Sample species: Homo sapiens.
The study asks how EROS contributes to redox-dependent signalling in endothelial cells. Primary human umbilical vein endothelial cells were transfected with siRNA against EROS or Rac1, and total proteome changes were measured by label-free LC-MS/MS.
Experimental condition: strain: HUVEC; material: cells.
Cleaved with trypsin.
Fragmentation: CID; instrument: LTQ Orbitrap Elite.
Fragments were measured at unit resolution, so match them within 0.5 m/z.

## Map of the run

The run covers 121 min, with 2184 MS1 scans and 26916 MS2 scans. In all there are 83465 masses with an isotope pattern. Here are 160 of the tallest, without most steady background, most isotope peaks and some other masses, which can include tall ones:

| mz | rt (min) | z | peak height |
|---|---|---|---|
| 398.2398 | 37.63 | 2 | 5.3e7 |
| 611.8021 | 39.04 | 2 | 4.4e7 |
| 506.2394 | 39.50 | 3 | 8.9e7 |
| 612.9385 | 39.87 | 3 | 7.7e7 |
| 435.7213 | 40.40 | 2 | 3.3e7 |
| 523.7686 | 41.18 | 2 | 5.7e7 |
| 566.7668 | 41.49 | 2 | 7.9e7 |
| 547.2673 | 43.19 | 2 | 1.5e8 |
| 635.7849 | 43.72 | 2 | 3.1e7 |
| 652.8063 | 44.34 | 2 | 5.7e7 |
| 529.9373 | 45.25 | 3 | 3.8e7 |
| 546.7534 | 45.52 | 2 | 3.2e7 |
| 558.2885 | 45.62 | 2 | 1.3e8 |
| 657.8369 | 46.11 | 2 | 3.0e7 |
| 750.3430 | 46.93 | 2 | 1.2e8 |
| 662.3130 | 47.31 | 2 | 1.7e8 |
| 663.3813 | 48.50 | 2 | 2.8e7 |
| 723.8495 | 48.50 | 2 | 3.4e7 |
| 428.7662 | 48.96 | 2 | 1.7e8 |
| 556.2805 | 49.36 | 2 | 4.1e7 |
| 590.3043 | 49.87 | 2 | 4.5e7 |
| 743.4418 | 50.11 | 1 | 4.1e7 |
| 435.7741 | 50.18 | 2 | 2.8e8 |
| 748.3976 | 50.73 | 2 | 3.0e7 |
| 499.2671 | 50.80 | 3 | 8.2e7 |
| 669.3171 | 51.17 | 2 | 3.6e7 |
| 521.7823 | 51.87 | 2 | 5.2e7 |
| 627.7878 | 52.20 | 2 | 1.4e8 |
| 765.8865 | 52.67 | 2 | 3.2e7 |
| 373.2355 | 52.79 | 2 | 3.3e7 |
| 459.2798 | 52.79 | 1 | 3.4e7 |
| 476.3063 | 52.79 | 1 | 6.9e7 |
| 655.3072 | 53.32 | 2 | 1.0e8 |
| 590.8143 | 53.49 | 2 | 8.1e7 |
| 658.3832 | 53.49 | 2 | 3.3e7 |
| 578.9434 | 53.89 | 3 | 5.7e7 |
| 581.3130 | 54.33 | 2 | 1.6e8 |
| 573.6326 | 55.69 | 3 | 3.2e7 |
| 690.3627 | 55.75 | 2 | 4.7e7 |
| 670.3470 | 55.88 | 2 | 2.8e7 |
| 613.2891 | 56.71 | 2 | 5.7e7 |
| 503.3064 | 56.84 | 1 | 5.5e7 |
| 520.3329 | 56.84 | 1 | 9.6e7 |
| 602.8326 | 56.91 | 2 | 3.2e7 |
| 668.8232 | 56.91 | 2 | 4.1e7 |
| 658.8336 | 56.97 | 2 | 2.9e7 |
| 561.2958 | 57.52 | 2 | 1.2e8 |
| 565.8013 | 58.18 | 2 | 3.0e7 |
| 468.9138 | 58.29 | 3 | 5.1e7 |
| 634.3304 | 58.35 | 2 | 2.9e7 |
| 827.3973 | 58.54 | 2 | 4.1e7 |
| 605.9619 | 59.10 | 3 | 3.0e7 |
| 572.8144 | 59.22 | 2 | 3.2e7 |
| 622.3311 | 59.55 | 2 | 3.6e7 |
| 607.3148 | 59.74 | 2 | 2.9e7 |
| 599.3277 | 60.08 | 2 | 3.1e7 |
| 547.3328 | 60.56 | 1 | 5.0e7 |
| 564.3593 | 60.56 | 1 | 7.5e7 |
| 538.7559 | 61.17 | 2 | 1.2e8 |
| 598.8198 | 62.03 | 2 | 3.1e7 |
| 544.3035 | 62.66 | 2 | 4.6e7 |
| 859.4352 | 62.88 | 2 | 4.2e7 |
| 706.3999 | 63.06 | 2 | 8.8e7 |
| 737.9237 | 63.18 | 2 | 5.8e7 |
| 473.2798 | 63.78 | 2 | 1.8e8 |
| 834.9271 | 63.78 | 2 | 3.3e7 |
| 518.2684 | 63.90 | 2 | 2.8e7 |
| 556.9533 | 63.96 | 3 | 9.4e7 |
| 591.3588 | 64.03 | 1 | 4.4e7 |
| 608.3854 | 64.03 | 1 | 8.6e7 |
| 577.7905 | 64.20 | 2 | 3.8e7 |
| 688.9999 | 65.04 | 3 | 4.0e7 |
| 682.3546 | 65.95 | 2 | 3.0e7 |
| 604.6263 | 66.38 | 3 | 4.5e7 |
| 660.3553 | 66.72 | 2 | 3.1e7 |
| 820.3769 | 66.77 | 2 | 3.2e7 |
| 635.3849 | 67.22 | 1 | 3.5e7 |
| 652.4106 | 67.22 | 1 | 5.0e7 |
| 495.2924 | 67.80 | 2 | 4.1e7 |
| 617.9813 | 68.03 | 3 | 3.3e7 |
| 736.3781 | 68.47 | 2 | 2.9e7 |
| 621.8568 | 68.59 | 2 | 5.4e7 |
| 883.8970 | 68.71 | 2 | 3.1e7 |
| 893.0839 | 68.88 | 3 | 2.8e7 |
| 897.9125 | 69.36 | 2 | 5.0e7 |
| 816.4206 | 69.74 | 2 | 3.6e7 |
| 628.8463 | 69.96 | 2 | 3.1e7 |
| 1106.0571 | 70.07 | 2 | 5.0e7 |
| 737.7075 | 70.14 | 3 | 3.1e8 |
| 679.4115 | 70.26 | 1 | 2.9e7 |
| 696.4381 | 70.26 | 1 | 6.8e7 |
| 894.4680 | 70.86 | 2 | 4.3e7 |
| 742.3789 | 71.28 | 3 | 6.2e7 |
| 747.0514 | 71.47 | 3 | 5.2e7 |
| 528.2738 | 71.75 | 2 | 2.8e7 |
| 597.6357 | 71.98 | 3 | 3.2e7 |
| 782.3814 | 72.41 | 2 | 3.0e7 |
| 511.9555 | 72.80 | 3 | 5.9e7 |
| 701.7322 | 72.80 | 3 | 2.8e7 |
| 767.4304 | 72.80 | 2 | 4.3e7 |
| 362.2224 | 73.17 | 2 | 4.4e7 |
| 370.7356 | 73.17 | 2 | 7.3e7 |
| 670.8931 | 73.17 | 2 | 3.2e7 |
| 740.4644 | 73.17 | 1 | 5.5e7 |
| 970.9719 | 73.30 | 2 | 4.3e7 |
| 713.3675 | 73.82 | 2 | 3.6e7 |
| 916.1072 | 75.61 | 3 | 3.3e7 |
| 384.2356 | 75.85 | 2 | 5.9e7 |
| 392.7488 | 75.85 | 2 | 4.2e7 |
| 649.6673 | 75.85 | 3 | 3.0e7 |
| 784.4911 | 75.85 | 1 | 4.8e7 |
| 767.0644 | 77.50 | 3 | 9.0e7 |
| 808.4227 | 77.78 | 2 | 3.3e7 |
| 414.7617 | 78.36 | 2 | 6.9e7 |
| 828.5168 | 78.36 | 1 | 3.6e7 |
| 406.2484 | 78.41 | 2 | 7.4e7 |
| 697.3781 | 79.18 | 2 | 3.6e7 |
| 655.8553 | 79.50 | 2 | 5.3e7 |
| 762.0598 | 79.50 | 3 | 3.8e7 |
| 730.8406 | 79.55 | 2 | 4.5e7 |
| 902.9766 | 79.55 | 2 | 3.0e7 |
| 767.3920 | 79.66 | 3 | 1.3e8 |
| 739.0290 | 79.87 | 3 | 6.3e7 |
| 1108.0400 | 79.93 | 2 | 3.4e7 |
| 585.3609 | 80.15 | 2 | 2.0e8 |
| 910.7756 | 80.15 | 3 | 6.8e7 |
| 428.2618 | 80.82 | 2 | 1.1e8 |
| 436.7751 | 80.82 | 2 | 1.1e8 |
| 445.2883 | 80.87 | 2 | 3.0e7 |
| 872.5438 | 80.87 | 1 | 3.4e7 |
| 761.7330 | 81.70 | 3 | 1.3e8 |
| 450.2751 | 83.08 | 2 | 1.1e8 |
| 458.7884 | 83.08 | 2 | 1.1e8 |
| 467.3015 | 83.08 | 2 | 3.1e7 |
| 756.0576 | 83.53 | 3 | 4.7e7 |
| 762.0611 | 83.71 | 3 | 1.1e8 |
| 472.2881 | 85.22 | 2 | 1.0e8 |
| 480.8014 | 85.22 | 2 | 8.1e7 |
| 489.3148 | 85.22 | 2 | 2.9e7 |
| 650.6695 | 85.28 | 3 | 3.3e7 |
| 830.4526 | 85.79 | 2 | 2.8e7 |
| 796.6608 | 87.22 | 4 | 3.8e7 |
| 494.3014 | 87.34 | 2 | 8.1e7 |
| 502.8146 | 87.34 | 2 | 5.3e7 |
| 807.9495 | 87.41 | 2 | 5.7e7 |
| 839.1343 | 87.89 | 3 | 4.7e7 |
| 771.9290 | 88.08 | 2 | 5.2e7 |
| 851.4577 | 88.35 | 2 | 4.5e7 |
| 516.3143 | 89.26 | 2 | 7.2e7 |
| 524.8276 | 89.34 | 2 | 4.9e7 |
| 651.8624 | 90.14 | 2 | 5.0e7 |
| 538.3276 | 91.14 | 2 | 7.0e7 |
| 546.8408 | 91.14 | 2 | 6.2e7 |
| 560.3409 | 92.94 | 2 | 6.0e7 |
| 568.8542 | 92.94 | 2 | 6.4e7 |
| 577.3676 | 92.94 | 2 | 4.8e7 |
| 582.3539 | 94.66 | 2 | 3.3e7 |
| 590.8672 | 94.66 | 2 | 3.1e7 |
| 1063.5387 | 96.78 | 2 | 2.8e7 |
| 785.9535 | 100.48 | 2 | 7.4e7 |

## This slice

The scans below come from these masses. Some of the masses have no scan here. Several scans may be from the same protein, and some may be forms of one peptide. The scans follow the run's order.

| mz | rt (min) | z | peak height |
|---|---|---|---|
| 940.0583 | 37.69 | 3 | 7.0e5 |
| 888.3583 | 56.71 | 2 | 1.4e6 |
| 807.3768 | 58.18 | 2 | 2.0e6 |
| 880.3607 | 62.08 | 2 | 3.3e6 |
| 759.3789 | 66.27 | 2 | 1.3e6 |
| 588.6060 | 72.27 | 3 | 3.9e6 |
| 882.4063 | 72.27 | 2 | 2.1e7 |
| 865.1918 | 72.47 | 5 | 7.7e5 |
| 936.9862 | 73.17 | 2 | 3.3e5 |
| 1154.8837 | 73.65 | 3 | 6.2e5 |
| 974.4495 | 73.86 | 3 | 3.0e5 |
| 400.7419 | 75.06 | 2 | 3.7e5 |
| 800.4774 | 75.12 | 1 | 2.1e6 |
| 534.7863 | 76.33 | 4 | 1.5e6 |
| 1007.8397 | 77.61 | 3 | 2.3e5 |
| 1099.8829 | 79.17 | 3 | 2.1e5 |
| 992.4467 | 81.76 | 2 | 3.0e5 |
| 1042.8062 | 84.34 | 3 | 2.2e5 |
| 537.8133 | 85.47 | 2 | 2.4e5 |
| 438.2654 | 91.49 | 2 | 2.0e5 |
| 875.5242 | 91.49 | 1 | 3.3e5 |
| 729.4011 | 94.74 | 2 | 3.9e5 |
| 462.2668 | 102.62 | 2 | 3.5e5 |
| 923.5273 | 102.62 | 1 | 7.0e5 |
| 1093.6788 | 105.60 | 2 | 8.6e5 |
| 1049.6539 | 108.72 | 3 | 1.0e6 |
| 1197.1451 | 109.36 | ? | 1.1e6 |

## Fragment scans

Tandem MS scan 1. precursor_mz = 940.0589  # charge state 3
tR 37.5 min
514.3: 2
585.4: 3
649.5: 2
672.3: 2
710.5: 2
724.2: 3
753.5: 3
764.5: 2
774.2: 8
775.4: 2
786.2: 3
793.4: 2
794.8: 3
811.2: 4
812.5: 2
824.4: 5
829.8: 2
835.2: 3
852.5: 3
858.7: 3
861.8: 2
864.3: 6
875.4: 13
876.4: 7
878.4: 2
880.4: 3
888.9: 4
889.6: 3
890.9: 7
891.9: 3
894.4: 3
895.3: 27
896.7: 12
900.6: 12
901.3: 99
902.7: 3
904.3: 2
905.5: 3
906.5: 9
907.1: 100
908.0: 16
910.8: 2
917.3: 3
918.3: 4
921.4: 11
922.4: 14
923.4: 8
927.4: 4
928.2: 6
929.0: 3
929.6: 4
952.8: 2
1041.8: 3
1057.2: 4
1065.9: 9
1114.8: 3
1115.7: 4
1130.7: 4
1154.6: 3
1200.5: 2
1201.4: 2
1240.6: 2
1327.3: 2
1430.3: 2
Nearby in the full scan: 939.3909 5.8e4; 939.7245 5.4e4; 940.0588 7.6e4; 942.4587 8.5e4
Call: ESQEAQNIAGGSMMMSEKTDEEDSGR selected as M+1, 40%; alternatively none of these, 60%
Source protein: Microtubule-actin cross-linking factor 1, isoforms 1/2/3/4/5 (MACF1, Q9UPN3), if the peptide is right
Assigned peaks:
774.2  b15-H2O 2+
895.3  y16 2+
896.7  y25 3+
900.6  b8

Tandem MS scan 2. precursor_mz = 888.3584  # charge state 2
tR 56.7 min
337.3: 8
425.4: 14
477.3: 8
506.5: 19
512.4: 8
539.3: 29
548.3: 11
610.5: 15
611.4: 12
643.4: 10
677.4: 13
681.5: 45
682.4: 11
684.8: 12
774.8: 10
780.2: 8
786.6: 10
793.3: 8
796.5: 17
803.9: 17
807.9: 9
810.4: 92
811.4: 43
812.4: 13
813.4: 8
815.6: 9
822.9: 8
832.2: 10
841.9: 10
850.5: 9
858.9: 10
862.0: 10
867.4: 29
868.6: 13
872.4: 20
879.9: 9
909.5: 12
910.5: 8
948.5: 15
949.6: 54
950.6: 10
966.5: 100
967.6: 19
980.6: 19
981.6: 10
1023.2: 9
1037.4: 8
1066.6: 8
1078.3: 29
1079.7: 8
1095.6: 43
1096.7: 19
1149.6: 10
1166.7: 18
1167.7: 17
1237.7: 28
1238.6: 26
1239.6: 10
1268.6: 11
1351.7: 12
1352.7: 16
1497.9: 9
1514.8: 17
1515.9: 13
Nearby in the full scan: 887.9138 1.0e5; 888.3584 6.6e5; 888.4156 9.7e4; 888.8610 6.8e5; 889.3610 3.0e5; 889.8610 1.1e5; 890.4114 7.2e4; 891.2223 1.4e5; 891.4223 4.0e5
Call: EM(ox)EENFAVEAANYQD, 99%
Source protein: Vimentin (VIM, P08670)
Assigned peaks:
425.4  y3
539.3  y4
610.5  y5
681.5  y6
682.4  y6 M+1
796.5  b6
810.4  y7
811.4  y7 M+1
850.5  b7-NH3
867.4  b7
868.6  b7 M+1
909.5  y8
910.5  y8 M+1
948.5  b8-H2O
949.6  b8-NH3
950.6  b8-NH3 M+1
966.5  b8
967.6  b8 M+1
980.6  y9
981.6  y9 M+1
1095.6  b9
1096.7  b9 M+1
1149.6  b10-NH3
1166.7  b10
1237.7  b11
1238.6  b11 M+1
1351.7  b12
1352.7  y12-H2O
1514.8  b13
1515.9  b13 M+1

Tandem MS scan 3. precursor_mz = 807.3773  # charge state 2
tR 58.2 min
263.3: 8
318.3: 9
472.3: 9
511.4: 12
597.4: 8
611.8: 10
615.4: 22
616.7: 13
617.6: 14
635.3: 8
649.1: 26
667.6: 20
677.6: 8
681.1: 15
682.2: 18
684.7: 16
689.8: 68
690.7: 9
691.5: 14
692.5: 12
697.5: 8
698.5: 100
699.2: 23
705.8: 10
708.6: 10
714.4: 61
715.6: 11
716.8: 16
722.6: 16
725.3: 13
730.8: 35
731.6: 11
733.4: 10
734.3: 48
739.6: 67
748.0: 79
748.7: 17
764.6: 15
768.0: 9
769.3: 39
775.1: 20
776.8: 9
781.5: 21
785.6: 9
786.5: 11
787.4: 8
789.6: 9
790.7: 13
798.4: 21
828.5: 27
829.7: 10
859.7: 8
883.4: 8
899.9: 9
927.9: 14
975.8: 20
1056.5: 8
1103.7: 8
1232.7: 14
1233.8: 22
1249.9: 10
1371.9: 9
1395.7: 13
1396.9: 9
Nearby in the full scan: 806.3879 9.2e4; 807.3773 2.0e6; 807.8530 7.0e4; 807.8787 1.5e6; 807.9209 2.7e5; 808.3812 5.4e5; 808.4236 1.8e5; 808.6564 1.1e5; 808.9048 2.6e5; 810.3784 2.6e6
Call: NKDQEVNFQEYVT, 99%
Source protein: Protein S100-A6 (S100A6, P06703)
Assigned peaks:
511.4  y4
597.4  b5-H2O
615.4  b5
697.5  b6-NH3
698.5  b11 2+
714.4  b6
715.6  b6 M+1
748.0  b12 2+
786.5  y6
798.4  precursor-H2O 2+
828.5  b7
829.7  b7 M+1
883.4  y7-NH3
1103.7  b9
1232.7  b10
1371.9  y11
1395.7  b11
1396.9  b11 M+1

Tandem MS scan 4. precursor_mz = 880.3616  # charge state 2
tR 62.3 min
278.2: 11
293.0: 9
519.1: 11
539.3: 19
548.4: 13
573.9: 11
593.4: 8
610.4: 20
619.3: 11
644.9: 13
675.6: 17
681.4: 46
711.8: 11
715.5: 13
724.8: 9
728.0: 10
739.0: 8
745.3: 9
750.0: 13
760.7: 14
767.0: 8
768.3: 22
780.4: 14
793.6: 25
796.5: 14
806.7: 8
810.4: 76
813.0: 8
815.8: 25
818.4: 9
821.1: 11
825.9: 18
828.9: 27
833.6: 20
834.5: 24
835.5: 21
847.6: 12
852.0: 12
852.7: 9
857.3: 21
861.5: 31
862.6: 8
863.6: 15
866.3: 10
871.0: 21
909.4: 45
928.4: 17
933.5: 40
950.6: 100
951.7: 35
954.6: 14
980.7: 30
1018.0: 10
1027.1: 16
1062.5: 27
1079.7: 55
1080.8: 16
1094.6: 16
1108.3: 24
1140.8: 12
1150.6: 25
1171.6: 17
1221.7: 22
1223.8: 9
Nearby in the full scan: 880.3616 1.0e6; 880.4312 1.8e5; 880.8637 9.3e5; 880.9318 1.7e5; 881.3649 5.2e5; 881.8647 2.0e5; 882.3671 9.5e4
Relative to scan 2, this peptide measures about 15.99 Da lighter. Recurring here: scan 2's y4, y5, y6, y7, y8 and y9. Moved by the same mass: scan 2's b6 to 780.4, b8 to 950.6, b9 to 1079.7, b10 to 1150.6, b11 to 1221.7.
Call: EMEENFAVEAANYQD, 99%
Source protein: Vimentin (VIM, P08670)
Assigned peaks:
539.3  y4
593.4  y5-NH3
610.4  y5
681.4  y6
780.4  b6
810.4  y7
834.5  b7-NH3
909.4  y8
933.5  b8-NH3
950.6  b8
951.7  b8 M+1
980.7  y9
1062.5  b9-NH3
1079.7  b9
1080.8  b9 M+1
1150.6  b10
1221.7  b11

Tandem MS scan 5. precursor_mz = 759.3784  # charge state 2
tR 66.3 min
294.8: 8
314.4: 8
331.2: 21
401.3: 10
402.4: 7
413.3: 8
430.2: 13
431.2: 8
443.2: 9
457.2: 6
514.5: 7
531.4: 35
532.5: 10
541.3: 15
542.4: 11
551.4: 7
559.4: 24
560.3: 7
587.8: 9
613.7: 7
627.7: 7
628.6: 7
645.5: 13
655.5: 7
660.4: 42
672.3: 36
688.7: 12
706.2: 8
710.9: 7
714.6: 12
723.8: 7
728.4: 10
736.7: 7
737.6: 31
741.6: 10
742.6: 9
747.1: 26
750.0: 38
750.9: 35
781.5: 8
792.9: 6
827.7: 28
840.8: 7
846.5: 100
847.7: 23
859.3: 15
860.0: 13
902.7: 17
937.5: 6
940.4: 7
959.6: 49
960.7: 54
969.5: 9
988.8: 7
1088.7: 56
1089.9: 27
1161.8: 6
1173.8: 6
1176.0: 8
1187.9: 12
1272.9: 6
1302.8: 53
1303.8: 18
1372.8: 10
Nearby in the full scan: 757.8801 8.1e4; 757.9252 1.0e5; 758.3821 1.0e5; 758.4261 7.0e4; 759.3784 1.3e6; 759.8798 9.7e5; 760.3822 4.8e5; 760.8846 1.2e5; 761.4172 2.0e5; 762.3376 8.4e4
Call: SQDVELWEGEVVK, 99%
Source protein: LIM domain and actin-binding protein 1 (LIMA1, Q9UHB6)
Assigned peaks:
331.2  b3
413.3  b4-NH3
430.2  b4
514.5  y5-NH3
531.4  y5
532.5  y5 M+1
541.3  b5-H2O
559.4  b5
560.3  b5 M+1
660.4  y6
672.3  b6
750.0  precursor-H2O 2+
846.5  y7
847.7  y7 M+1
959.6  y8
969.5  b8-H2O
1088.7  y9
1089.9  y9 M+1
1173.8  b10
1302.8  y11
1303.8  y11 M+1

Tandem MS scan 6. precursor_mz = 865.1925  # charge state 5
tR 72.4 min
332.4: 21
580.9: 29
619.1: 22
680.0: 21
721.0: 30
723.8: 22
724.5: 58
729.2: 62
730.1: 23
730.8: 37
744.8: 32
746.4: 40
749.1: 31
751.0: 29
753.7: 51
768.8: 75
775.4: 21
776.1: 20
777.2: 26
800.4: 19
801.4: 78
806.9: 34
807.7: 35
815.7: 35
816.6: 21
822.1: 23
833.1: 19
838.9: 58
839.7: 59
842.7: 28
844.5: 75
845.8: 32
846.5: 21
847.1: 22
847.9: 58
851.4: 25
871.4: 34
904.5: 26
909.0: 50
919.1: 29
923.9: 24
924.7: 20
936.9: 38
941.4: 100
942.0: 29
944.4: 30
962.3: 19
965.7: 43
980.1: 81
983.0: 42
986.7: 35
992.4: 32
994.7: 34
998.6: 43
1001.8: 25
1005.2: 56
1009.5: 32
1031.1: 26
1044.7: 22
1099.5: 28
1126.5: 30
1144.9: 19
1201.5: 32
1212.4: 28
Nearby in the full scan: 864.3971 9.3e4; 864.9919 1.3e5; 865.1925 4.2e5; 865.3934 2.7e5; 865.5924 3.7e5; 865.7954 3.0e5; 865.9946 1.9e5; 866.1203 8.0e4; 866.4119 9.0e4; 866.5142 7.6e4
Call: SSISSVLKDPDSNPYSLLDNTESDQTADTDASESHHSTNR selected as M+1, 55%; alternatively SSISSVLKDPDSNPYSLLDNTESDQTADTDASESHHSTN(deam)R, 25%; alternatively none of these, 20%
A deamidated peptide is hard to tell from a heavier isotope of the unmodified one.
Source protein: RNA-binding protein FXR1 (FXR1, P51114), if the peptide is right
Assigned peaks for the leading candidate:
806.9  y22 3+
839.7  b16 2+
844.5  y23 3+
965.7  y26 3+
980.1  y18 2+
1044.7  y19 2+

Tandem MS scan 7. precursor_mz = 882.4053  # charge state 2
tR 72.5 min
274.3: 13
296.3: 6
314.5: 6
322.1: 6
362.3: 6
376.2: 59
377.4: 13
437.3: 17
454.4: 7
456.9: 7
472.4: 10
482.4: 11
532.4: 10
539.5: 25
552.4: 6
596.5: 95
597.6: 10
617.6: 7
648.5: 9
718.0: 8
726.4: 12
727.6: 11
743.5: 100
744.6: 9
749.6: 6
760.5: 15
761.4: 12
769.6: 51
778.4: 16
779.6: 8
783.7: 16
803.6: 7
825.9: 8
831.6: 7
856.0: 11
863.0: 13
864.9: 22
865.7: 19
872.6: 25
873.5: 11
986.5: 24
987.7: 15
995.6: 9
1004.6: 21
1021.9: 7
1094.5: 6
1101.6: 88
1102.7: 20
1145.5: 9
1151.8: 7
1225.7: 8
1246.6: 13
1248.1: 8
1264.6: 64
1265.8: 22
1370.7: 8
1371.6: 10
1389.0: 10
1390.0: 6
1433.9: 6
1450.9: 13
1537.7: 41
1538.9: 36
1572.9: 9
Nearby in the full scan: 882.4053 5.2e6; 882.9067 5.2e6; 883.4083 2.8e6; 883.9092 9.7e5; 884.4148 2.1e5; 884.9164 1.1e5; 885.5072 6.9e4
Call: LISWYDNEFGYSNR, 99%
Source protein: Glyceraldehyde-3-phosphate dehydrogenase (GAPDH, P04406)
Assigned peaks:
296.3  b3-H2O
314.5  b3
376.2  y3
377.4  y3 M+1
472.4  a4
482.4  b4-H2O
539.5  y4
596.5  y5
597.6  y5 M+1
743.5  y6
744.6  y6 M+1
760.5  b6-H2O
769.6  y12 2+
778.4  b6
779.6  b6 M+1
825.9  y13 2+
872.6  y7
986.5  y8
987.7  y8 M+1
1004.6  b8-NH3
1101.6  y9
1102.7  y9 M+1
1225.7  b10
1246.6  y10-H2O
1264.6  y10
1370.7  b11-H2O
1371.6  b11-NH3
1450.9  y11
1537.7  y12
1538.9  y12 M+1

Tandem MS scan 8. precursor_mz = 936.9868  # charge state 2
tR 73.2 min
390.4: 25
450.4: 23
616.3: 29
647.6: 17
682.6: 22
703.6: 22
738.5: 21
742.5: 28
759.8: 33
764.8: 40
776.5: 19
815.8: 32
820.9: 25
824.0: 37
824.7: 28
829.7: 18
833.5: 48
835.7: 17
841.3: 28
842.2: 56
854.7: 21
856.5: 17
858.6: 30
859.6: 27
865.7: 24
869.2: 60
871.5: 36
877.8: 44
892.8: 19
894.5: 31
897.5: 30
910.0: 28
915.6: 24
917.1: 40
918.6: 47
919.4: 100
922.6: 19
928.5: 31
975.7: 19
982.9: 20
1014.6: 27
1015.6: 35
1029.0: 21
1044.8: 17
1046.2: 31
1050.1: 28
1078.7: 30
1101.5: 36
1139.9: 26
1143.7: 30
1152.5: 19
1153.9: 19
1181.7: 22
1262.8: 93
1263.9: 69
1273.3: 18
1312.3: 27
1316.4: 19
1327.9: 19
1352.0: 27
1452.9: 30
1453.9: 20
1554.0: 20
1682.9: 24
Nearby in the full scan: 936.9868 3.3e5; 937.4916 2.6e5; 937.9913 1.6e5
Call: ILYLINQGEHLGTTEAT, 99%
Source protein: Coatomer subunit gamma-1 (COPG1, Q9Y678)
Assigned peaks:
390.4  b3
742.5  y14 2+
824.0  y15 2+
842.2  b15 2+
858.6  b7
877.8  b16 2+
897.5  b8-H2O
915.6  b8
1015.6  y10
1044.8  b9
1143.7  y11
1181.7  b10
1452.9  b13
1453.9  b13 M+1
1554.0  b14
1682.9  b15

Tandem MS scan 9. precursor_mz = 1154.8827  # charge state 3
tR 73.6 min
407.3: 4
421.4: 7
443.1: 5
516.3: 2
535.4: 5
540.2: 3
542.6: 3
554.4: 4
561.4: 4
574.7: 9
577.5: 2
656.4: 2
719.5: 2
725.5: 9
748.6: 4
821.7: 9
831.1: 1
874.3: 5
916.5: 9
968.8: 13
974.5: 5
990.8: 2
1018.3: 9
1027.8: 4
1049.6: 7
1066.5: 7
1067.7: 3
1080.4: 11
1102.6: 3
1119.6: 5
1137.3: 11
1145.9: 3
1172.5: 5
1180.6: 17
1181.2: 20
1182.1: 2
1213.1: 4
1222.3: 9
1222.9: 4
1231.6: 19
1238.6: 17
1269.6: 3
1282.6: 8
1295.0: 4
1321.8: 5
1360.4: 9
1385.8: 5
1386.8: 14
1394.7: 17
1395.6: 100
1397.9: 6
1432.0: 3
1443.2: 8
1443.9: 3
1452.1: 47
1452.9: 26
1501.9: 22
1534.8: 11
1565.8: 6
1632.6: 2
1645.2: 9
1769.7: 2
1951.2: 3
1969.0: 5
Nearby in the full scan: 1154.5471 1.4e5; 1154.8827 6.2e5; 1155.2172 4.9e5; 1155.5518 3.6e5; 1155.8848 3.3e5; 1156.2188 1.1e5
Call: ETTEVNPETTPEVTNAALDEAVTIDNDKDTTK selected as M+1, 35%; alternatively ETTEVNPETTPEVTN(deam)AALDEAVTIDNDKDTTK, 25%; alternatively ETTEVNPETTPEVTNAALDEAVTIDN(deam)DKDTTK, 10%; alternatively none of these, 30%
Source protein: Protein MGARP (MGARP, Q8TDB4), if the peptide is right
Assigned peaks for the leading candidate:
443.1  b4-H2O
656.4  b6-H2O
725.5  y13 2+
1018.3  y19 2+
1049.6  y9
1102.6  b10
1180.6  y22 2+
1222.3  y23-H2O 2+
1385.8  y26-H2O 2+
1394.7  y26 2+
1452.1  y27 2+
1565.8  y29 2+

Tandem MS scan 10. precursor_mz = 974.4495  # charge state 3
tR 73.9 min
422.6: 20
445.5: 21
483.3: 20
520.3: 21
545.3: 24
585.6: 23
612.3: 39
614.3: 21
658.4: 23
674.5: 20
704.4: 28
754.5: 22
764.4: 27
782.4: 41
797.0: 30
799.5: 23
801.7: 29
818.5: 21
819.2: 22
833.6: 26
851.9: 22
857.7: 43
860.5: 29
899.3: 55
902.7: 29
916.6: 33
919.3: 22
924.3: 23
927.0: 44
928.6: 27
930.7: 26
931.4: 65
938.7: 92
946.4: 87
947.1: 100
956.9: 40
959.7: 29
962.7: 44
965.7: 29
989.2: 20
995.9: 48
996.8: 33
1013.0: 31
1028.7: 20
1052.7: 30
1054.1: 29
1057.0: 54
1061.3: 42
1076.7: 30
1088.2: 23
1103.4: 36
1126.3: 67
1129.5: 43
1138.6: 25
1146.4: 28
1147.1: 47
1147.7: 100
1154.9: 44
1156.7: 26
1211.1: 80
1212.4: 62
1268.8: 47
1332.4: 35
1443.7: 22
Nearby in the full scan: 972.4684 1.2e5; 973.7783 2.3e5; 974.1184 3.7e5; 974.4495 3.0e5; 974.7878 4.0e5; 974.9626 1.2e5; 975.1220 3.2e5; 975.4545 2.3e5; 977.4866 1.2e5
Call: Q(deam)EELESTEVGVQGGAFEGTHMGPFVER, 20%; alternatively QEELESTEVGVQ(deam)GGAFEGTHMGPFVER, 15%; alternatively QEELESTEVGVQGGAFEGTHMGPFVER selected as M+1, 5%; alternatively none of these, 60%
Source protein: EH domain-containing protein 2 (EHD2, Q9NZN4), if the peptide is right
Assigned peaks for the leading candidate:
483.3  b4-H2O
612.3  b5-H2O
704.4  y6
818.5  b7 or y7-NH3
860.5  y16 2+
919.3  a8
938.7  y18 2+
1052.7  y20 2+
1103.4  y21 2+ or b10
1146.4  y22 2+
1211.1  y23 2+
1332.4  y25 2+

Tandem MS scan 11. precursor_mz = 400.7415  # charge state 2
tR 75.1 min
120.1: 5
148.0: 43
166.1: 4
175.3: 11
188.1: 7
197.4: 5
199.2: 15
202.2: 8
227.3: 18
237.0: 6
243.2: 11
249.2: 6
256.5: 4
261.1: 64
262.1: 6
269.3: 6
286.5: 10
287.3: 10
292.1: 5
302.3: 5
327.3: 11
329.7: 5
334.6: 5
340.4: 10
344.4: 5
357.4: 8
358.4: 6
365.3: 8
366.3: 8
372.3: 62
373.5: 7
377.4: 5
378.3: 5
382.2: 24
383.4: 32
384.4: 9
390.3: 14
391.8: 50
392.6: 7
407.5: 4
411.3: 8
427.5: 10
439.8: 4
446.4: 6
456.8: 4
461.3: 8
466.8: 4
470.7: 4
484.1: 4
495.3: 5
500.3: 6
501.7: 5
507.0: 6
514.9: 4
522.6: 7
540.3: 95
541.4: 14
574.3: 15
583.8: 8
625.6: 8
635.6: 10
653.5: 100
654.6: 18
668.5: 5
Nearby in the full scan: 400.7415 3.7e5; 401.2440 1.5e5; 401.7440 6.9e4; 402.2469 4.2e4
Call: ILLAELE, 98%
Source protein: Vimentin (VIM, P08670) (or a close relative)
Assigned peaks:
148.0  y1
199.2  a2
227.3  b2
243.2  y2-H2O
261.1  y2
340.4  b3
390.3  y3
391.8  precursor-H2O 2+
411.3  b4
461.3  y4
540.3  b5
541.4  b5 M+1
574.3  y5
653.5  b6
654.6  b6 M+1

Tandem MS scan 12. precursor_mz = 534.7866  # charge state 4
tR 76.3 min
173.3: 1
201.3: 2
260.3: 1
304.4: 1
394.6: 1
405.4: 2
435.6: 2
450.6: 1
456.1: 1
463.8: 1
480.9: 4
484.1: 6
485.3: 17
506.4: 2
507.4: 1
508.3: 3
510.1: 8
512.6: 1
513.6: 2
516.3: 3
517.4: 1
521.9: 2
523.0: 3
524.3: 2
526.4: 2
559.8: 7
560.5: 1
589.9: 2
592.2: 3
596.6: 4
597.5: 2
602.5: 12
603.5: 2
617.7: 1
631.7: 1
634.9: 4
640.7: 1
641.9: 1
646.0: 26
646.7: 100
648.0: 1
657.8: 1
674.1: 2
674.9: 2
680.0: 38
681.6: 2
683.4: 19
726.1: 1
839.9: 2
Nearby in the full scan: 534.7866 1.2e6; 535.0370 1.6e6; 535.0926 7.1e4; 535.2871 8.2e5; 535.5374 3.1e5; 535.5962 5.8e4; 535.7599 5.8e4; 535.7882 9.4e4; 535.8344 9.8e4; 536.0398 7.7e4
Call: GFVVRAM(ox)TLEDIQTREVR, 90%
Source protein: Tyrosine-protein phosphatase non-receptor type 13 (PTPN13, Q12923)
Assigned peaks:
602.5  a6
680.0  y11 2+

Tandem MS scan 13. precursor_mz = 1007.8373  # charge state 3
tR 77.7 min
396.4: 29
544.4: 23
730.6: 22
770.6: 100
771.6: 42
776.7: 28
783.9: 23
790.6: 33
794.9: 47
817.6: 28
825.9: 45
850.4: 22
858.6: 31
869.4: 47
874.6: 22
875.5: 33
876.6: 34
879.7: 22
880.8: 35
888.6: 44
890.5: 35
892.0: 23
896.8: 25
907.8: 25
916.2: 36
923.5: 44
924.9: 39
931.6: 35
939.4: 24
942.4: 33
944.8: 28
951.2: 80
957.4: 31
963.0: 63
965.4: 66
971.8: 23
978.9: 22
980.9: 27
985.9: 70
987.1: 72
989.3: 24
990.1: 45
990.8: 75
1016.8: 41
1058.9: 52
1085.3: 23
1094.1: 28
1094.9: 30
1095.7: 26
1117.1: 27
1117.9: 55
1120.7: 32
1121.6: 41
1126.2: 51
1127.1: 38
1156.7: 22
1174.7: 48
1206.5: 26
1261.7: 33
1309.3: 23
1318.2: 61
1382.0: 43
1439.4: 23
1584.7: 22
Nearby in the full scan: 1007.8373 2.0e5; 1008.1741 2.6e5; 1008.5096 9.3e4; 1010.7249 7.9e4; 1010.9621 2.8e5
Call: AWEGNYLASKPDTPQ(deam)TSGTFVPVANELK, 35%; alternatively AWEGNYLASKPDTPQTSGTFVPVANELK selected as M+1, 30%; alternatively AWEGN(deam)YLASKPDTPQTSGTFVPVANELK, 25%; alternatively none of these, 10%
Source protein: Unconventional myosin-Id (MYO1D, O94832)
Assigned peaks for the leading candidate:
770.6  y7
771.6  y7 M+1
794.9  y15 2+
817.6  b7-NH3
869.4  y8
924.9  b17 2+
1016.8  y9
1094.9  y21 2+
1117.9  y10
1120.7  b10
1156.7  y11-H2O
1174.7  y11
1261.7  y12
1318.2  y25 2+
1382.0  b26 2+

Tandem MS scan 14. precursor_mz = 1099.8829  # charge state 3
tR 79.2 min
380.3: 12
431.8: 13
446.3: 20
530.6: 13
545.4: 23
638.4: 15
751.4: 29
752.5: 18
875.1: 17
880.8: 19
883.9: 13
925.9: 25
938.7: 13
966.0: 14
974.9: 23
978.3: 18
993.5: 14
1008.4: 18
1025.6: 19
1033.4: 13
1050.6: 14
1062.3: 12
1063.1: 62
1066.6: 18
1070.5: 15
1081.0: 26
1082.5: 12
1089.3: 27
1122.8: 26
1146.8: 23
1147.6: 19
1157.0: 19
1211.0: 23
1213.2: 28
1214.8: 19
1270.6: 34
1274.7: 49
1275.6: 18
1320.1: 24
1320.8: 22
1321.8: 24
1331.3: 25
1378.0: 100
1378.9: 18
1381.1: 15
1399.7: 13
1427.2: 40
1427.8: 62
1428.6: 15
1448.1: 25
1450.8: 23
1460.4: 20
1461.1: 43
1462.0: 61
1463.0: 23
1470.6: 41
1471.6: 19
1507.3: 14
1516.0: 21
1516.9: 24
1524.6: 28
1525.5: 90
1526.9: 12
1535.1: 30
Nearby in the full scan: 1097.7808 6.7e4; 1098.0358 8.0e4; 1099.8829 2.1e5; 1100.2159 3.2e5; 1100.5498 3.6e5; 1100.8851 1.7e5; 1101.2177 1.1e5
Call: LHEEEIQELQAQIQEQHVQIDVDVSKPD, 99%
Source protein: Vimentin (VIM, P08670)
Assigned peaks:
380.3  b3 or y7 2+
446.3  y4
545.4  y5
638.4  b5
751.4  b6
752.5  b6 M+1
925.9  y16 2+
1008.4  b8
1089.3  y19 2+
1214.8  y11
1270.6  b21 2+
1320.1  b22 2+
1320.8  b11
1427.2  b24 2+
1461.1  b25-H2O 2+
1470.6  b25 2+
1524.6  y26 2+
1525.5  b26-H2O 2+

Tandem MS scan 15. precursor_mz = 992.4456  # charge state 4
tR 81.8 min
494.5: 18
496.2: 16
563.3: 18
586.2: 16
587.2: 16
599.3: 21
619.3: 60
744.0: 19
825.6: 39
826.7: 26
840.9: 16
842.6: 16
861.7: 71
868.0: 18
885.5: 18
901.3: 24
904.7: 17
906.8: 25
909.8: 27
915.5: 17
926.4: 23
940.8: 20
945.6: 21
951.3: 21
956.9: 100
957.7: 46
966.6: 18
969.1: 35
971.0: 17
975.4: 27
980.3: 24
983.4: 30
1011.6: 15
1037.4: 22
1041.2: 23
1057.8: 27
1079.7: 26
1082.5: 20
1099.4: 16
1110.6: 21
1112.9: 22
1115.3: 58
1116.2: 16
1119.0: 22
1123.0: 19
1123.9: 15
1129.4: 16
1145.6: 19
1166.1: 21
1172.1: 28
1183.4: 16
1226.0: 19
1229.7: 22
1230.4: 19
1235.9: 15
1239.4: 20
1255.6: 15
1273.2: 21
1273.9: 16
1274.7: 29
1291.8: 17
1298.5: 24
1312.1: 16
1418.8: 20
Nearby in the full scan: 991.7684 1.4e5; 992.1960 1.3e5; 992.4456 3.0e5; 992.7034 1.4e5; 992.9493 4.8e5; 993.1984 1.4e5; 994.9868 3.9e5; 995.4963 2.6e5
Call: GSMYM(ox)QQQ(deam)QPLLSTQDFNMAADIDPQNADVYHHR, 20%; alternatively GSM(ox)YMQQQ(deam)QPLLSTQDFNMAADIDPQNADVYHHR, 15%; alternatively GSM(ox)YMQQQQPLLSTQDFNMAADIDPQNADVYHHR selected as M+1, 10%; alternatively GSM(ox)YMQ(deam)QQQPLLSTQDFNMAADIDPQNADVYHHR, 10%; alternatively none of these, 45%
Source protein: Mitochondrial import receptor subunit TOM70 (TOMM70, O94826), if the peptide is right
Assigned peaks for the leading candidate:
586.2  b5
619.3  y10 2+
861.7  y15 2+
956.9  y25 3+
1011.6  y8
1057.8  y18 2+ or b18 2+
1099.4  b9
1115.3  y19 2+
1229.7  y21 2+
1273.2  y22 2+

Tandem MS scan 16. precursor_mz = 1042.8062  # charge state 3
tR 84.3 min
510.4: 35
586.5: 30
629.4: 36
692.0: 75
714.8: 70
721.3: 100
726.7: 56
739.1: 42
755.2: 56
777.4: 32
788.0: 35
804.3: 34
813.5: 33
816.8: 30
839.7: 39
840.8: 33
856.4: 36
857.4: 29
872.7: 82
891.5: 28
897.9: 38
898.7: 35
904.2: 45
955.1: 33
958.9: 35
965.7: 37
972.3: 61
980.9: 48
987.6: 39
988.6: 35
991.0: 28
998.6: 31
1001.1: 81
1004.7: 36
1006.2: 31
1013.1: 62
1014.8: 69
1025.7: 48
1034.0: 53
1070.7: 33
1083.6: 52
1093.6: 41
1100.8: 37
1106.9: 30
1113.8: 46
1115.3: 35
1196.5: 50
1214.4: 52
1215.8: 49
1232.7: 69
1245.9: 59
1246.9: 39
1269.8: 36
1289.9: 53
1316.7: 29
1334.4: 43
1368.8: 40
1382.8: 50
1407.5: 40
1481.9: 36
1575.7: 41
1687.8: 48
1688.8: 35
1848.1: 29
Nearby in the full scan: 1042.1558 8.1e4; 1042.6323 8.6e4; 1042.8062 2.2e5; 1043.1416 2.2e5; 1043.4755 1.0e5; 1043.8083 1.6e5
Call: KIS(ph)ENSYSLDDLEIGPGQLSSSTFDSEK, 35%; alternatively KISENS(ph)YSLDDLEIGPGQLSSSTFDSEK, 30%; alternatively KISENSYS(ph)LDDLEIGPGQLSSSTFDSEK, 20%; alternatively KISENSY(ph)SLDDLEIGPGQLSSSTFDSEK, 10%
The site of the modification is ambiguous.
Source protein: LIM domain and actin-binding protein 1 (LIMA1, Q9UHB6)
Assigned peaks for the leading candidate:
726.7  y6
777.4  y15 2+
788.0  b13 2+
813.5  y7
872.7  b16-H3PO4 2+ or b15 2+
891.5  b8-H3PO4
897.9  y17 2+
987.6  y9
1013.1  y19 2+
1070.7  b19 2+
1100.8  y10
1382.8  y13
1687.8  b14
1688.8  b14 M+1

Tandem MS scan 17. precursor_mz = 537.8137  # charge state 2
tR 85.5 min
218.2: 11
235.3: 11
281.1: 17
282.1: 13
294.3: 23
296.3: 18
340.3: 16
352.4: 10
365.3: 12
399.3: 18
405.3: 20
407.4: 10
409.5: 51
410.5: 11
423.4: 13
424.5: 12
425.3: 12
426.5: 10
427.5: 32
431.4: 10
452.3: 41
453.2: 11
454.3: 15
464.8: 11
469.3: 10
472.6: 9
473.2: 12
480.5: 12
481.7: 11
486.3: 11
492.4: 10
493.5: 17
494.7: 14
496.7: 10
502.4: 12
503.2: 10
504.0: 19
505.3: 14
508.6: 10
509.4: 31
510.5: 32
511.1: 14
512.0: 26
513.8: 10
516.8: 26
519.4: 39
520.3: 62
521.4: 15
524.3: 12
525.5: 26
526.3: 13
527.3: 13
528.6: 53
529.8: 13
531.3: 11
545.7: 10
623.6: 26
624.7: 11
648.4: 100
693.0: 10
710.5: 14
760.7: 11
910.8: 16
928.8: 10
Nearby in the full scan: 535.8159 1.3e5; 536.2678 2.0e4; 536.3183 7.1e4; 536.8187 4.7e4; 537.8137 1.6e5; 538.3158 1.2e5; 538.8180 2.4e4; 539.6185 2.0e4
Call: LVTLPVSFAQ, 99%
Source protein: Leucine-rich repeat-containing protein 59 (LRRC59, Q96AG4)
Assigned peaks:
218.2  y2
296.3  b3-H2O
365.3  y3
409.5  b4-H2O
410.5  b4-H2O M+1
427.5  b4
452.3  y4
453.2  y4 M+1
524.3  b5
528.6  precursor-H2O 2+
623.6  b6
624.7  b6 M+1
648.4  y6
710.5  b7

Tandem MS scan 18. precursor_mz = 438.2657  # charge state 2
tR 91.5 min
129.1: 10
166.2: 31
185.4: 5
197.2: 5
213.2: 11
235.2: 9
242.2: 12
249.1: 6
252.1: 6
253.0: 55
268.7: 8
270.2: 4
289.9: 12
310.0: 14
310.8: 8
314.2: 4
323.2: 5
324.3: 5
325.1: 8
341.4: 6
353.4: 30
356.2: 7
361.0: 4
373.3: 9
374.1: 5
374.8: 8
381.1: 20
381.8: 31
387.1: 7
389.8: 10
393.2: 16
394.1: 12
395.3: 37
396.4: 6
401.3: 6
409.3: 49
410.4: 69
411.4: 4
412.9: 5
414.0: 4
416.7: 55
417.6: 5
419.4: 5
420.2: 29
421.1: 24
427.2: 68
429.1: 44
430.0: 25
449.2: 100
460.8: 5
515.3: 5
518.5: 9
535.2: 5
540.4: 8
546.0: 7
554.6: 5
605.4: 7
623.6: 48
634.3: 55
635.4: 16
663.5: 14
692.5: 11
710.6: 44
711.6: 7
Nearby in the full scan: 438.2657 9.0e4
Compared with scan 17, this peptide measures about 199.10 Da lighter. The peaks in common include that scan's b4, b6 and b7. Moved by the same mass: that scan's y3 to 166.2 (y1 here), y4 to 253.0 (y2 here), y6 to 449.2 (y4 here).
Call: LVTLPVSF, 98%
Source protein: Leucine-rich repeat-containing protein 59 (LRRC59, Q96AG4)
Assigned peaks:
166.2  y1
185.4  a2
213.2  b2
235.2  y2-H2O
253.0  y2
427.2  b4
429.1  precursor-H2O 2+
449.2  y4
623.6  b6
663.5  y6
692.5  b7-H2O
710.6  b7
711.6  b7 M+1

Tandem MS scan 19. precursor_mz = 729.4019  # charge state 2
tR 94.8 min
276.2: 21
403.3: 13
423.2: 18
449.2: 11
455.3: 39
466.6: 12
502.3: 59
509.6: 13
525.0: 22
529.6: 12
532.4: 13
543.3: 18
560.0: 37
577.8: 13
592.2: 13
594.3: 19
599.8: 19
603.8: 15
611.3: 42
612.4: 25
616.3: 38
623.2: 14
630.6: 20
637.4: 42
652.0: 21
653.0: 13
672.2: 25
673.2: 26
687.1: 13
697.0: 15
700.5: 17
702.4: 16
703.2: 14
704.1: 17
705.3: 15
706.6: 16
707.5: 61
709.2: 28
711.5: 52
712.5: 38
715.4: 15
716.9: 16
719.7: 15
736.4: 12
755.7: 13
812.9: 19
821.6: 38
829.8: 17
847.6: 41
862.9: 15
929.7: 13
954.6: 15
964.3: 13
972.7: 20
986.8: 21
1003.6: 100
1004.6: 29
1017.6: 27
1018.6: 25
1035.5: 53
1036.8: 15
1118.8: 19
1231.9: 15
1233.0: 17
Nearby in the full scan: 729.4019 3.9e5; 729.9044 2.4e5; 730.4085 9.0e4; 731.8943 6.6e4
Call: LVINGNPITIFQE, 50%; alternatively none of these, 50%
Source protein: Glyceraldehyde-3-phosphate dehydrogenase (GAPDH, P04406), if the peptide is right
Assigned peaks:
276.2  y2
423.2  y3
594.3  b6-NH3
611.3  b6
637.4  y5
821.6  b8
847.6  y7
1017.6  b10-H2O
1018.6  y9

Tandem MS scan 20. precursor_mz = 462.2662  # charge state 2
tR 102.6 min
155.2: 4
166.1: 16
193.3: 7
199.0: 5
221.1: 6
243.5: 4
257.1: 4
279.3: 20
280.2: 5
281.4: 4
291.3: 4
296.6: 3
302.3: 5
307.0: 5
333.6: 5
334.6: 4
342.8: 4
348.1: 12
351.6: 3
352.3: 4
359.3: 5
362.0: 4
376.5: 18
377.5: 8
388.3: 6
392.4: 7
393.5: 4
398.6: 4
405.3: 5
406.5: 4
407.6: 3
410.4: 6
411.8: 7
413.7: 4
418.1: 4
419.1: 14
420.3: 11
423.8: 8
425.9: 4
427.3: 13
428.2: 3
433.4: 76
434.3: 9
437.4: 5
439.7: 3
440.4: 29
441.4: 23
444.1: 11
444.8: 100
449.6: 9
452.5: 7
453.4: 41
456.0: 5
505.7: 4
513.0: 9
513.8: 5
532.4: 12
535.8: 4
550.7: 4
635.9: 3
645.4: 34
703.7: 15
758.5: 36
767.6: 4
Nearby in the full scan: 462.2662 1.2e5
Call: GYPTLLLF, 95%
Source protein: Thioredoxin domain-containing protein 5 (TXNDC5, Q8NBS9)
Assigned peaks:
166.1  y1
193.3  a2
221.1  b2
279.3  y2
392.4  y3
419.1  b4
453.4  precursor-H2O 2+
532.4  b5
645.4  b6
703.7  y6
758.5  b7

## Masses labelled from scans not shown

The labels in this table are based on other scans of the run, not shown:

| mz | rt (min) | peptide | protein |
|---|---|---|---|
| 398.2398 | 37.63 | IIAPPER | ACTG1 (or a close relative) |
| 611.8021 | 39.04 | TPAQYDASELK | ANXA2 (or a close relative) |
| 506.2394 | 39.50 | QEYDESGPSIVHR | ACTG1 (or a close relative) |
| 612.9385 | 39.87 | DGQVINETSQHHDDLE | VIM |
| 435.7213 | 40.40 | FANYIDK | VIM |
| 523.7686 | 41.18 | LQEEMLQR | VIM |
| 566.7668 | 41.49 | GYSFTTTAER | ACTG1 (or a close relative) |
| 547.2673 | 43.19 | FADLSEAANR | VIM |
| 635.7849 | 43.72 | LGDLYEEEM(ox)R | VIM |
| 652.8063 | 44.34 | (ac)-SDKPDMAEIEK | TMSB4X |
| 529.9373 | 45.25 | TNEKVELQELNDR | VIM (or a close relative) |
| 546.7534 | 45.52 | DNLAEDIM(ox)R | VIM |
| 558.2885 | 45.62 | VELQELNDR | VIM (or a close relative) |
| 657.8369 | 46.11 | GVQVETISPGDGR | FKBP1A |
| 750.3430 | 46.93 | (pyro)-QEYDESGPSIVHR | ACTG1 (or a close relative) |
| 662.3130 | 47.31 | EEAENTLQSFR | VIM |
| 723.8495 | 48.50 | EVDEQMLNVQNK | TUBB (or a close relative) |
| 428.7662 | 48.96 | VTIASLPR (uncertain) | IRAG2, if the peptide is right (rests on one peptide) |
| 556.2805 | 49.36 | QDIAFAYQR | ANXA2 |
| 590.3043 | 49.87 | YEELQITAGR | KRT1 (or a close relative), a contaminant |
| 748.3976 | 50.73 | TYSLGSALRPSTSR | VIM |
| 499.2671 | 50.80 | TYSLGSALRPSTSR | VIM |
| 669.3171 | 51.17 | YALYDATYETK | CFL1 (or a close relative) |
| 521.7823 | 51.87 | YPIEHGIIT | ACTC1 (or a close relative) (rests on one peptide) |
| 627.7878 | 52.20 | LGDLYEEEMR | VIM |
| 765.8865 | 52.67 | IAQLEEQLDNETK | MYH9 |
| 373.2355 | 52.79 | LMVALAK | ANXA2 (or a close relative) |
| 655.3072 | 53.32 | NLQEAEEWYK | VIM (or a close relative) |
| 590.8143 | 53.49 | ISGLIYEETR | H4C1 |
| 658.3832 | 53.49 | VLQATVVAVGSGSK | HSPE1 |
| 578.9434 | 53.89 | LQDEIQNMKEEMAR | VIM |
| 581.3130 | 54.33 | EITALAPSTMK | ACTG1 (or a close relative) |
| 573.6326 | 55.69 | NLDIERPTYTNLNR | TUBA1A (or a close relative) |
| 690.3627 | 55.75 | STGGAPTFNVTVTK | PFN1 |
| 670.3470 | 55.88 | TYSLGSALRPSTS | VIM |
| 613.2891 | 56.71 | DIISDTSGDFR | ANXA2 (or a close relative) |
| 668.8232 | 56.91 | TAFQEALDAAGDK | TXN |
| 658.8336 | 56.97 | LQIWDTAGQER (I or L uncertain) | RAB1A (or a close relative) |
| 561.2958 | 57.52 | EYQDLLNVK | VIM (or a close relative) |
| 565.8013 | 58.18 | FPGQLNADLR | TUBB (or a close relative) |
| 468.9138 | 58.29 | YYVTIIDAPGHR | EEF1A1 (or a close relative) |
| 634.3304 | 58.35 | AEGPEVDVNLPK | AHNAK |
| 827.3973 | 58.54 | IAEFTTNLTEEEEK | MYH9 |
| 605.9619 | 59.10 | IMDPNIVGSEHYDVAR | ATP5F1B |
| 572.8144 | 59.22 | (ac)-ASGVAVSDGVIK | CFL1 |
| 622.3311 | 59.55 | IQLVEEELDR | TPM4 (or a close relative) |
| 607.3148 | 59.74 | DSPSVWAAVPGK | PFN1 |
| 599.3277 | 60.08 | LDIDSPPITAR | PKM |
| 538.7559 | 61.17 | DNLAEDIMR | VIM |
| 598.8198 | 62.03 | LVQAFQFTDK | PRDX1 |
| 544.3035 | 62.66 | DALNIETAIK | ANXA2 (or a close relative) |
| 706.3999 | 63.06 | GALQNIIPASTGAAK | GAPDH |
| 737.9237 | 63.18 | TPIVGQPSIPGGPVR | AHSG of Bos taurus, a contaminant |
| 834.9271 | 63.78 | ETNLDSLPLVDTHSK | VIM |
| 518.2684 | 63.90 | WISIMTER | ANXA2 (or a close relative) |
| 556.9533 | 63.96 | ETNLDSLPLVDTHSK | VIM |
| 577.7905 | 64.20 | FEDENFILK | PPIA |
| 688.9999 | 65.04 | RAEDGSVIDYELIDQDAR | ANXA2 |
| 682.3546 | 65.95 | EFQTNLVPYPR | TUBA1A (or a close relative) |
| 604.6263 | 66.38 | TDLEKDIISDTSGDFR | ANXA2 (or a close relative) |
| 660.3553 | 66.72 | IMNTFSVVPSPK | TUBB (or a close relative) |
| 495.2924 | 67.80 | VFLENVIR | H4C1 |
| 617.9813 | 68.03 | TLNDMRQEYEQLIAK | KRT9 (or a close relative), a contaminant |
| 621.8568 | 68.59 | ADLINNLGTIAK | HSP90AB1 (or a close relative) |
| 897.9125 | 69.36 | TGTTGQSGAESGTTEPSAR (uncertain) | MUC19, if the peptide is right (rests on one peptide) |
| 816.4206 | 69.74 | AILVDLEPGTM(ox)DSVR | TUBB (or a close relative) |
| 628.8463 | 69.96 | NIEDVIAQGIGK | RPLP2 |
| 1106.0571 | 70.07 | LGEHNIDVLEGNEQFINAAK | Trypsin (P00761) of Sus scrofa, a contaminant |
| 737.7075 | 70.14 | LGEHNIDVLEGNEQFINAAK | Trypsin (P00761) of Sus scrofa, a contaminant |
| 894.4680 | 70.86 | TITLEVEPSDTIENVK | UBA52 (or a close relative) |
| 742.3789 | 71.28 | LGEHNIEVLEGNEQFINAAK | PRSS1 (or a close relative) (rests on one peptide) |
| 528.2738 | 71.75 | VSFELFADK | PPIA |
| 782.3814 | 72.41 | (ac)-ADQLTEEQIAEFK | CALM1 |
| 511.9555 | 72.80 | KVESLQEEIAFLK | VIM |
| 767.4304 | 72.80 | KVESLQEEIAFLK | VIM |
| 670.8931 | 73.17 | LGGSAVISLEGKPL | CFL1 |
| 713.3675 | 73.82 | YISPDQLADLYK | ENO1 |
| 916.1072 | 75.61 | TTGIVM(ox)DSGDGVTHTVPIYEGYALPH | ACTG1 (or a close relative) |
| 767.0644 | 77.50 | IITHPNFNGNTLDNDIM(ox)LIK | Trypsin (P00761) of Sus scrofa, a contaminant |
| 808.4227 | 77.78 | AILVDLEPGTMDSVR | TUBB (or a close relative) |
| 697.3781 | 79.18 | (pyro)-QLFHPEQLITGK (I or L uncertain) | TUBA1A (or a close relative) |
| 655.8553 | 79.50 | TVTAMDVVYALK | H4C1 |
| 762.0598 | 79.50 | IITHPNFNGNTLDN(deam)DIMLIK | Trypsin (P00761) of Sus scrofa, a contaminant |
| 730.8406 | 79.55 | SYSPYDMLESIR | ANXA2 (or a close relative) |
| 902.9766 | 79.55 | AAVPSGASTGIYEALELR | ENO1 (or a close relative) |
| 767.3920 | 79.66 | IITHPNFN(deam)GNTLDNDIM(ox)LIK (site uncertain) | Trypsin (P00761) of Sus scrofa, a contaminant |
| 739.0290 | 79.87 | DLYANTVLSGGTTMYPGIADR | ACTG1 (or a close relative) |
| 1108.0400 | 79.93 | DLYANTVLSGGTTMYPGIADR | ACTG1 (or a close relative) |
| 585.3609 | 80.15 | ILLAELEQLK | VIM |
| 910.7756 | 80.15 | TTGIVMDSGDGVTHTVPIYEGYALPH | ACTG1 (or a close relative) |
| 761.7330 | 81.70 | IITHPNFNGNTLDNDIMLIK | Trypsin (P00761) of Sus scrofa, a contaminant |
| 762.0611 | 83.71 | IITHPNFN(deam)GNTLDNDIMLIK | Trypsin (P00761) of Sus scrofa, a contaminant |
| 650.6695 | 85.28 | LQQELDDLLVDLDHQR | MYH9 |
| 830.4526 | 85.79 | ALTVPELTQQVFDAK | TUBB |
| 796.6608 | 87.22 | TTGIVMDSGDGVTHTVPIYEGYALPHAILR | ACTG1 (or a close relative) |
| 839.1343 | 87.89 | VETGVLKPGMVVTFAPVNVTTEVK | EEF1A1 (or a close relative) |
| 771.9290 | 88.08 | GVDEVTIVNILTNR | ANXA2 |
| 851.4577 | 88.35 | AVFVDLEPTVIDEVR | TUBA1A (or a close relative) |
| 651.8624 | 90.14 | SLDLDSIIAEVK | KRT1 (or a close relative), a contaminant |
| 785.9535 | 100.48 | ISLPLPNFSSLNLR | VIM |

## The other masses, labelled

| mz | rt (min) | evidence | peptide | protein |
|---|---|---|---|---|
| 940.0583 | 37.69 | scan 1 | ESQEAQNIAGGSMMMSEKTDEEDSGR selected as M+1 (only a guess) | MACF1, if the peptide is right |
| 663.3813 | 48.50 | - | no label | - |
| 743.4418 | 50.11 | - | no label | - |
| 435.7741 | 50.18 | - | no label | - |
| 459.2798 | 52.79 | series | probably an ethoxylated polymer, one of a series with steps of C2H4O | - |
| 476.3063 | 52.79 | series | probably an ethoxylated polymer, one of a series with steps of C2H4O | - |
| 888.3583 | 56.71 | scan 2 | EM(ox)EENFAVEAANYQD | VIM |
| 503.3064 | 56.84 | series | probably an ethoxylated polymer, one of a series with steps of C2H4O | - |
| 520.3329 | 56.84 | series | probably an ethoxylated polymer, one of a series with steps of C2H4O | - |
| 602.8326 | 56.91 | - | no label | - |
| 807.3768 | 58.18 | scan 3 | NKDQEVNFQEYVT | S100A6 |
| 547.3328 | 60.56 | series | probably an ethoxylated polymer, one of a series with steps of C2H4O | - |
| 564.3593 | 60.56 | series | probably an ethoxylated polymer, one of a series with steps of C2H4O | - |
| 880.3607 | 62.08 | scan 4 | EMEENFAVEAANYQD | VIM |
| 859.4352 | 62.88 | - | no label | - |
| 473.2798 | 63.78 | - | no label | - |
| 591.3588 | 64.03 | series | probably an ethoxylated polymer, one of a series with steps of C2H4O | - |
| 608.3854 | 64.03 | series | probably an ethoxylated polymer, one of a series with steps of C2H4O | - |
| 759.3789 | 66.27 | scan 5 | SQDVELWEGEVVK | LIMA1 |
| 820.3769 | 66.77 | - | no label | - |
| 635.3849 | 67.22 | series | probably an ethoxylated polymer, one of a series with steps of C2H4O | - |
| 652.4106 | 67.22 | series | probably an ethoxylated polymer, one of a series with steps of C2H4O | - |
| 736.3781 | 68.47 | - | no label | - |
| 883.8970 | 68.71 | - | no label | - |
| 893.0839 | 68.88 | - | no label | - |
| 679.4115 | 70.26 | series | probably an ethoxylated polymer, one of a series with steps of C2H4O | - |
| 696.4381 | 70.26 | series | probably an ethoxylated polymer, one of a series with steps of C2H4O | - |
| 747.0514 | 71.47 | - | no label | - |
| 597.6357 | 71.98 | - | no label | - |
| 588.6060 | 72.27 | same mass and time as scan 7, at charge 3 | LISWYDNEFGYSNR | GAPDH |
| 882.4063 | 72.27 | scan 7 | LISWYDNEFGYSNR | GAPDH |
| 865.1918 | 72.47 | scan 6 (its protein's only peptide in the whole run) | SSISSVLKDPDSNPYSLLDNTESDQTADTDASESHHSTNR selected as M+1 (uncertain) | FXR1, if the peptide is right (rests on one peptide) |
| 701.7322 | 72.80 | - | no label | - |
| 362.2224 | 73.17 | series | probably an ethoxylated polymer, one of a series with steps of C2H4O | - |
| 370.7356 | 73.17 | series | probably an ethoxylated polymer, one of a series with steps of C2H4O | - |
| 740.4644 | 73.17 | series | probably an ethoxylated polymer, one of a series with steps of C2H4O | - |
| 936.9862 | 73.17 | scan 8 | ILYLINQGEHLGTTEAT | COPG1 |
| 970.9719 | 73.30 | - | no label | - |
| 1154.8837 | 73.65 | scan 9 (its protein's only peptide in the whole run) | ETTEVNPETTPEVTNAALDEAVTIDNDKDTTK selected as M+1 (only a guess) | MGARP, if the peptide is right (rests on one peptide) |
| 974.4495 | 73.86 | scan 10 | Q(deam)EELESTEVGVQGGAFEGTHMGPFVER (only a guess) | EHD2, if the peptide is right |
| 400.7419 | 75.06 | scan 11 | ILLAELE | VIM (or a close relative) |
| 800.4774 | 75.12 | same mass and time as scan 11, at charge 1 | ILLAELE | VIM (or a close relative) |
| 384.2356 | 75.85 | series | probably an ethoxylated polymer, one of a series with steps of C2H4O | - |
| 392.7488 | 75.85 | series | probably an ethoxylated polymer, one of a series with steps of C2H4O | - |
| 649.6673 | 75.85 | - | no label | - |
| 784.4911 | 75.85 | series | probably an ethoxylated polymer, one of a series with steps of C2H4O | - |
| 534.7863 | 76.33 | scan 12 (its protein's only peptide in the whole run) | GFVVRAM(ox)TLEDIQTREVR | PTPN13 (rests on one peptide) |
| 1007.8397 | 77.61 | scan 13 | AWEGNYLASKPDTPQ(deam)TSGTFVPVANELK (modification uncertain) | MYO1D |
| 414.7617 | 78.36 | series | probably an ethoxylated polymer, one of a series with steps of C2H4O | - |
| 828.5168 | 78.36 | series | probably an ethoxylated polymer, one of a series with steps of C2H4O | - |
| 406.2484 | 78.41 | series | probably an ethoxylated polymer, one of a series with steps of C2H4O | - |
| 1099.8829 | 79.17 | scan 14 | LHEEEIQELQAQIQEQHVQIDVDVSKPD | VIM |
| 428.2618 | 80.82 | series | probably an ethoxylated polymer, one of a series with steps of C2H4O | - |
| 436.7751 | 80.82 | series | probably an ethoxylated polymer, one of a series with steps of C2H4O | - |
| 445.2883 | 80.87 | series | probably an ethoxylated polymer, one of a series with steps of C2H4O | - |
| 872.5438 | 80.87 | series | probably an ethoxylated polymer, one of a series with steps of C2H4O | - |
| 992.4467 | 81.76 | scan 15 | GSMYM(ox)QQQ(deam)QPLLSTQDFNMAADIDPQNADVYHHR (only a guess) | TOMM70, if the peptide is right |
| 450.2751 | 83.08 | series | probably an ethoxylated polymer, one of a series with steps of C2H4O | - |
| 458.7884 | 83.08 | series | probably an ethoxylated polymer, one of a series with steps of C2H4O | - |
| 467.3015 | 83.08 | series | probably an ethoxylated polymer, one of a series with steps of C2H4O | - |
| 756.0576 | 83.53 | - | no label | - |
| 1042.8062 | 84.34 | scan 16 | KIS(ph)ENSYSLDDLEIGPGQLSSSTFDSEK (site uncertain) | LIMA1 |
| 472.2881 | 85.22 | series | probably an ethoxylated polymer, one of a series with steps of C2H4O | - |
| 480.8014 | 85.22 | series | probably an ethoxylated polymer, one of a series with steps of C2H4O | - |
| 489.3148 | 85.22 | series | probably an ethoxylated polymer, one of a series with steps of C2H4O | - |
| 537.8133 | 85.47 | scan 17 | LVTLPVSFAQ | LRRC59 |
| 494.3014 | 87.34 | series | probably an ethoxylated polymer, one of a series with steps of C2H4O | - |
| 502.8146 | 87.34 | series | probably an ethoxylated polymer, one of a series with steps of C2H4O | - |
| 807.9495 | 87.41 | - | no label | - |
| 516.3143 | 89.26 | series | probably an ethoxylated polymer, one of a series with steps of C2H4O | - |
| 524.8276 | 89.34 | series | probably an ethoxylated polymer, one of a series with steps of C2H4O | - |
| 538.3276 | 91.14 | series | probably an ethoxylated polymer, one of a series with steps of C2H4O | - |
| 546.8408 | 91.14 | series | probably an ethoxylated polymer, one of a series with steps of C2H4O | - |
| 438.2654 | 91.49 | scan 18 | LVTLPVSF | LRRC59 |
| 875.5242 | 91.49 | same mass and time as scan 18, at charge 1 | LVTLPVSF | LRRC59 |
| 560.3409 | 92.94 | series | probably an ethoxylated polymer, one of a series with steps of C2H4O | - |
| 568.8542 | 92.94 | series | probably an ethoxylated polymer, one of a series with steps of C2H4O | - |
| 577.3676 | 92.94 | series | probably an ethoxylated polymer, one of a series with steps of C2H4O | - |
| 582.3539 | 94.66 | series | probably an ethoxylated polymer, one of a series with steps of C2H4O | - |
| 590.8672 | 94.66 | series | probably an ethoxylated polymer, one of a series with steps of C2H4O | - |
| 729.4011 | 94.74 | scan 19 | LVINGNPITIFQE (uncertain) | GAPDH, if the peptide is right |
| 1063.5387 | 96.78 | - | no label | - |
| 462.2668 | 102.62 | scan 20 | GYPTLLLF | TXNDC5 |
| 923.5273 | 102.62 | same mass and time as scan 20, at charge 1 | GYPTLLLF | TXNDC5 |
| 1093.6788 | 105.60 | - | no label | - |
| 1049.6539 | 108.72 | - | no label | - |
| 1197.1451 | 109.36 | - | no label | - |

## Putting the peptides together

- Scans 2, 4, 11 and 14: 3 peptides of Vimentin (VIM, P08670). These scans cover residues 130-136, 237-264 and 346-360 of its 466 residues. 1 of the peptides could also come from a close relative.
- Scans 5 and 16: 2 peptides of LIM domain and actin-binding protein 1 (LIMA1, Q9UHB6). These scans cover residues 223-250 and 726-738 of its 759 residues.
- Scans 17 and 18: 2 peptides of Leucine-rich repeat-containing protein 59 (LRRC59, Q96AG4). These scans cover residues 97-106 of its 307 residues.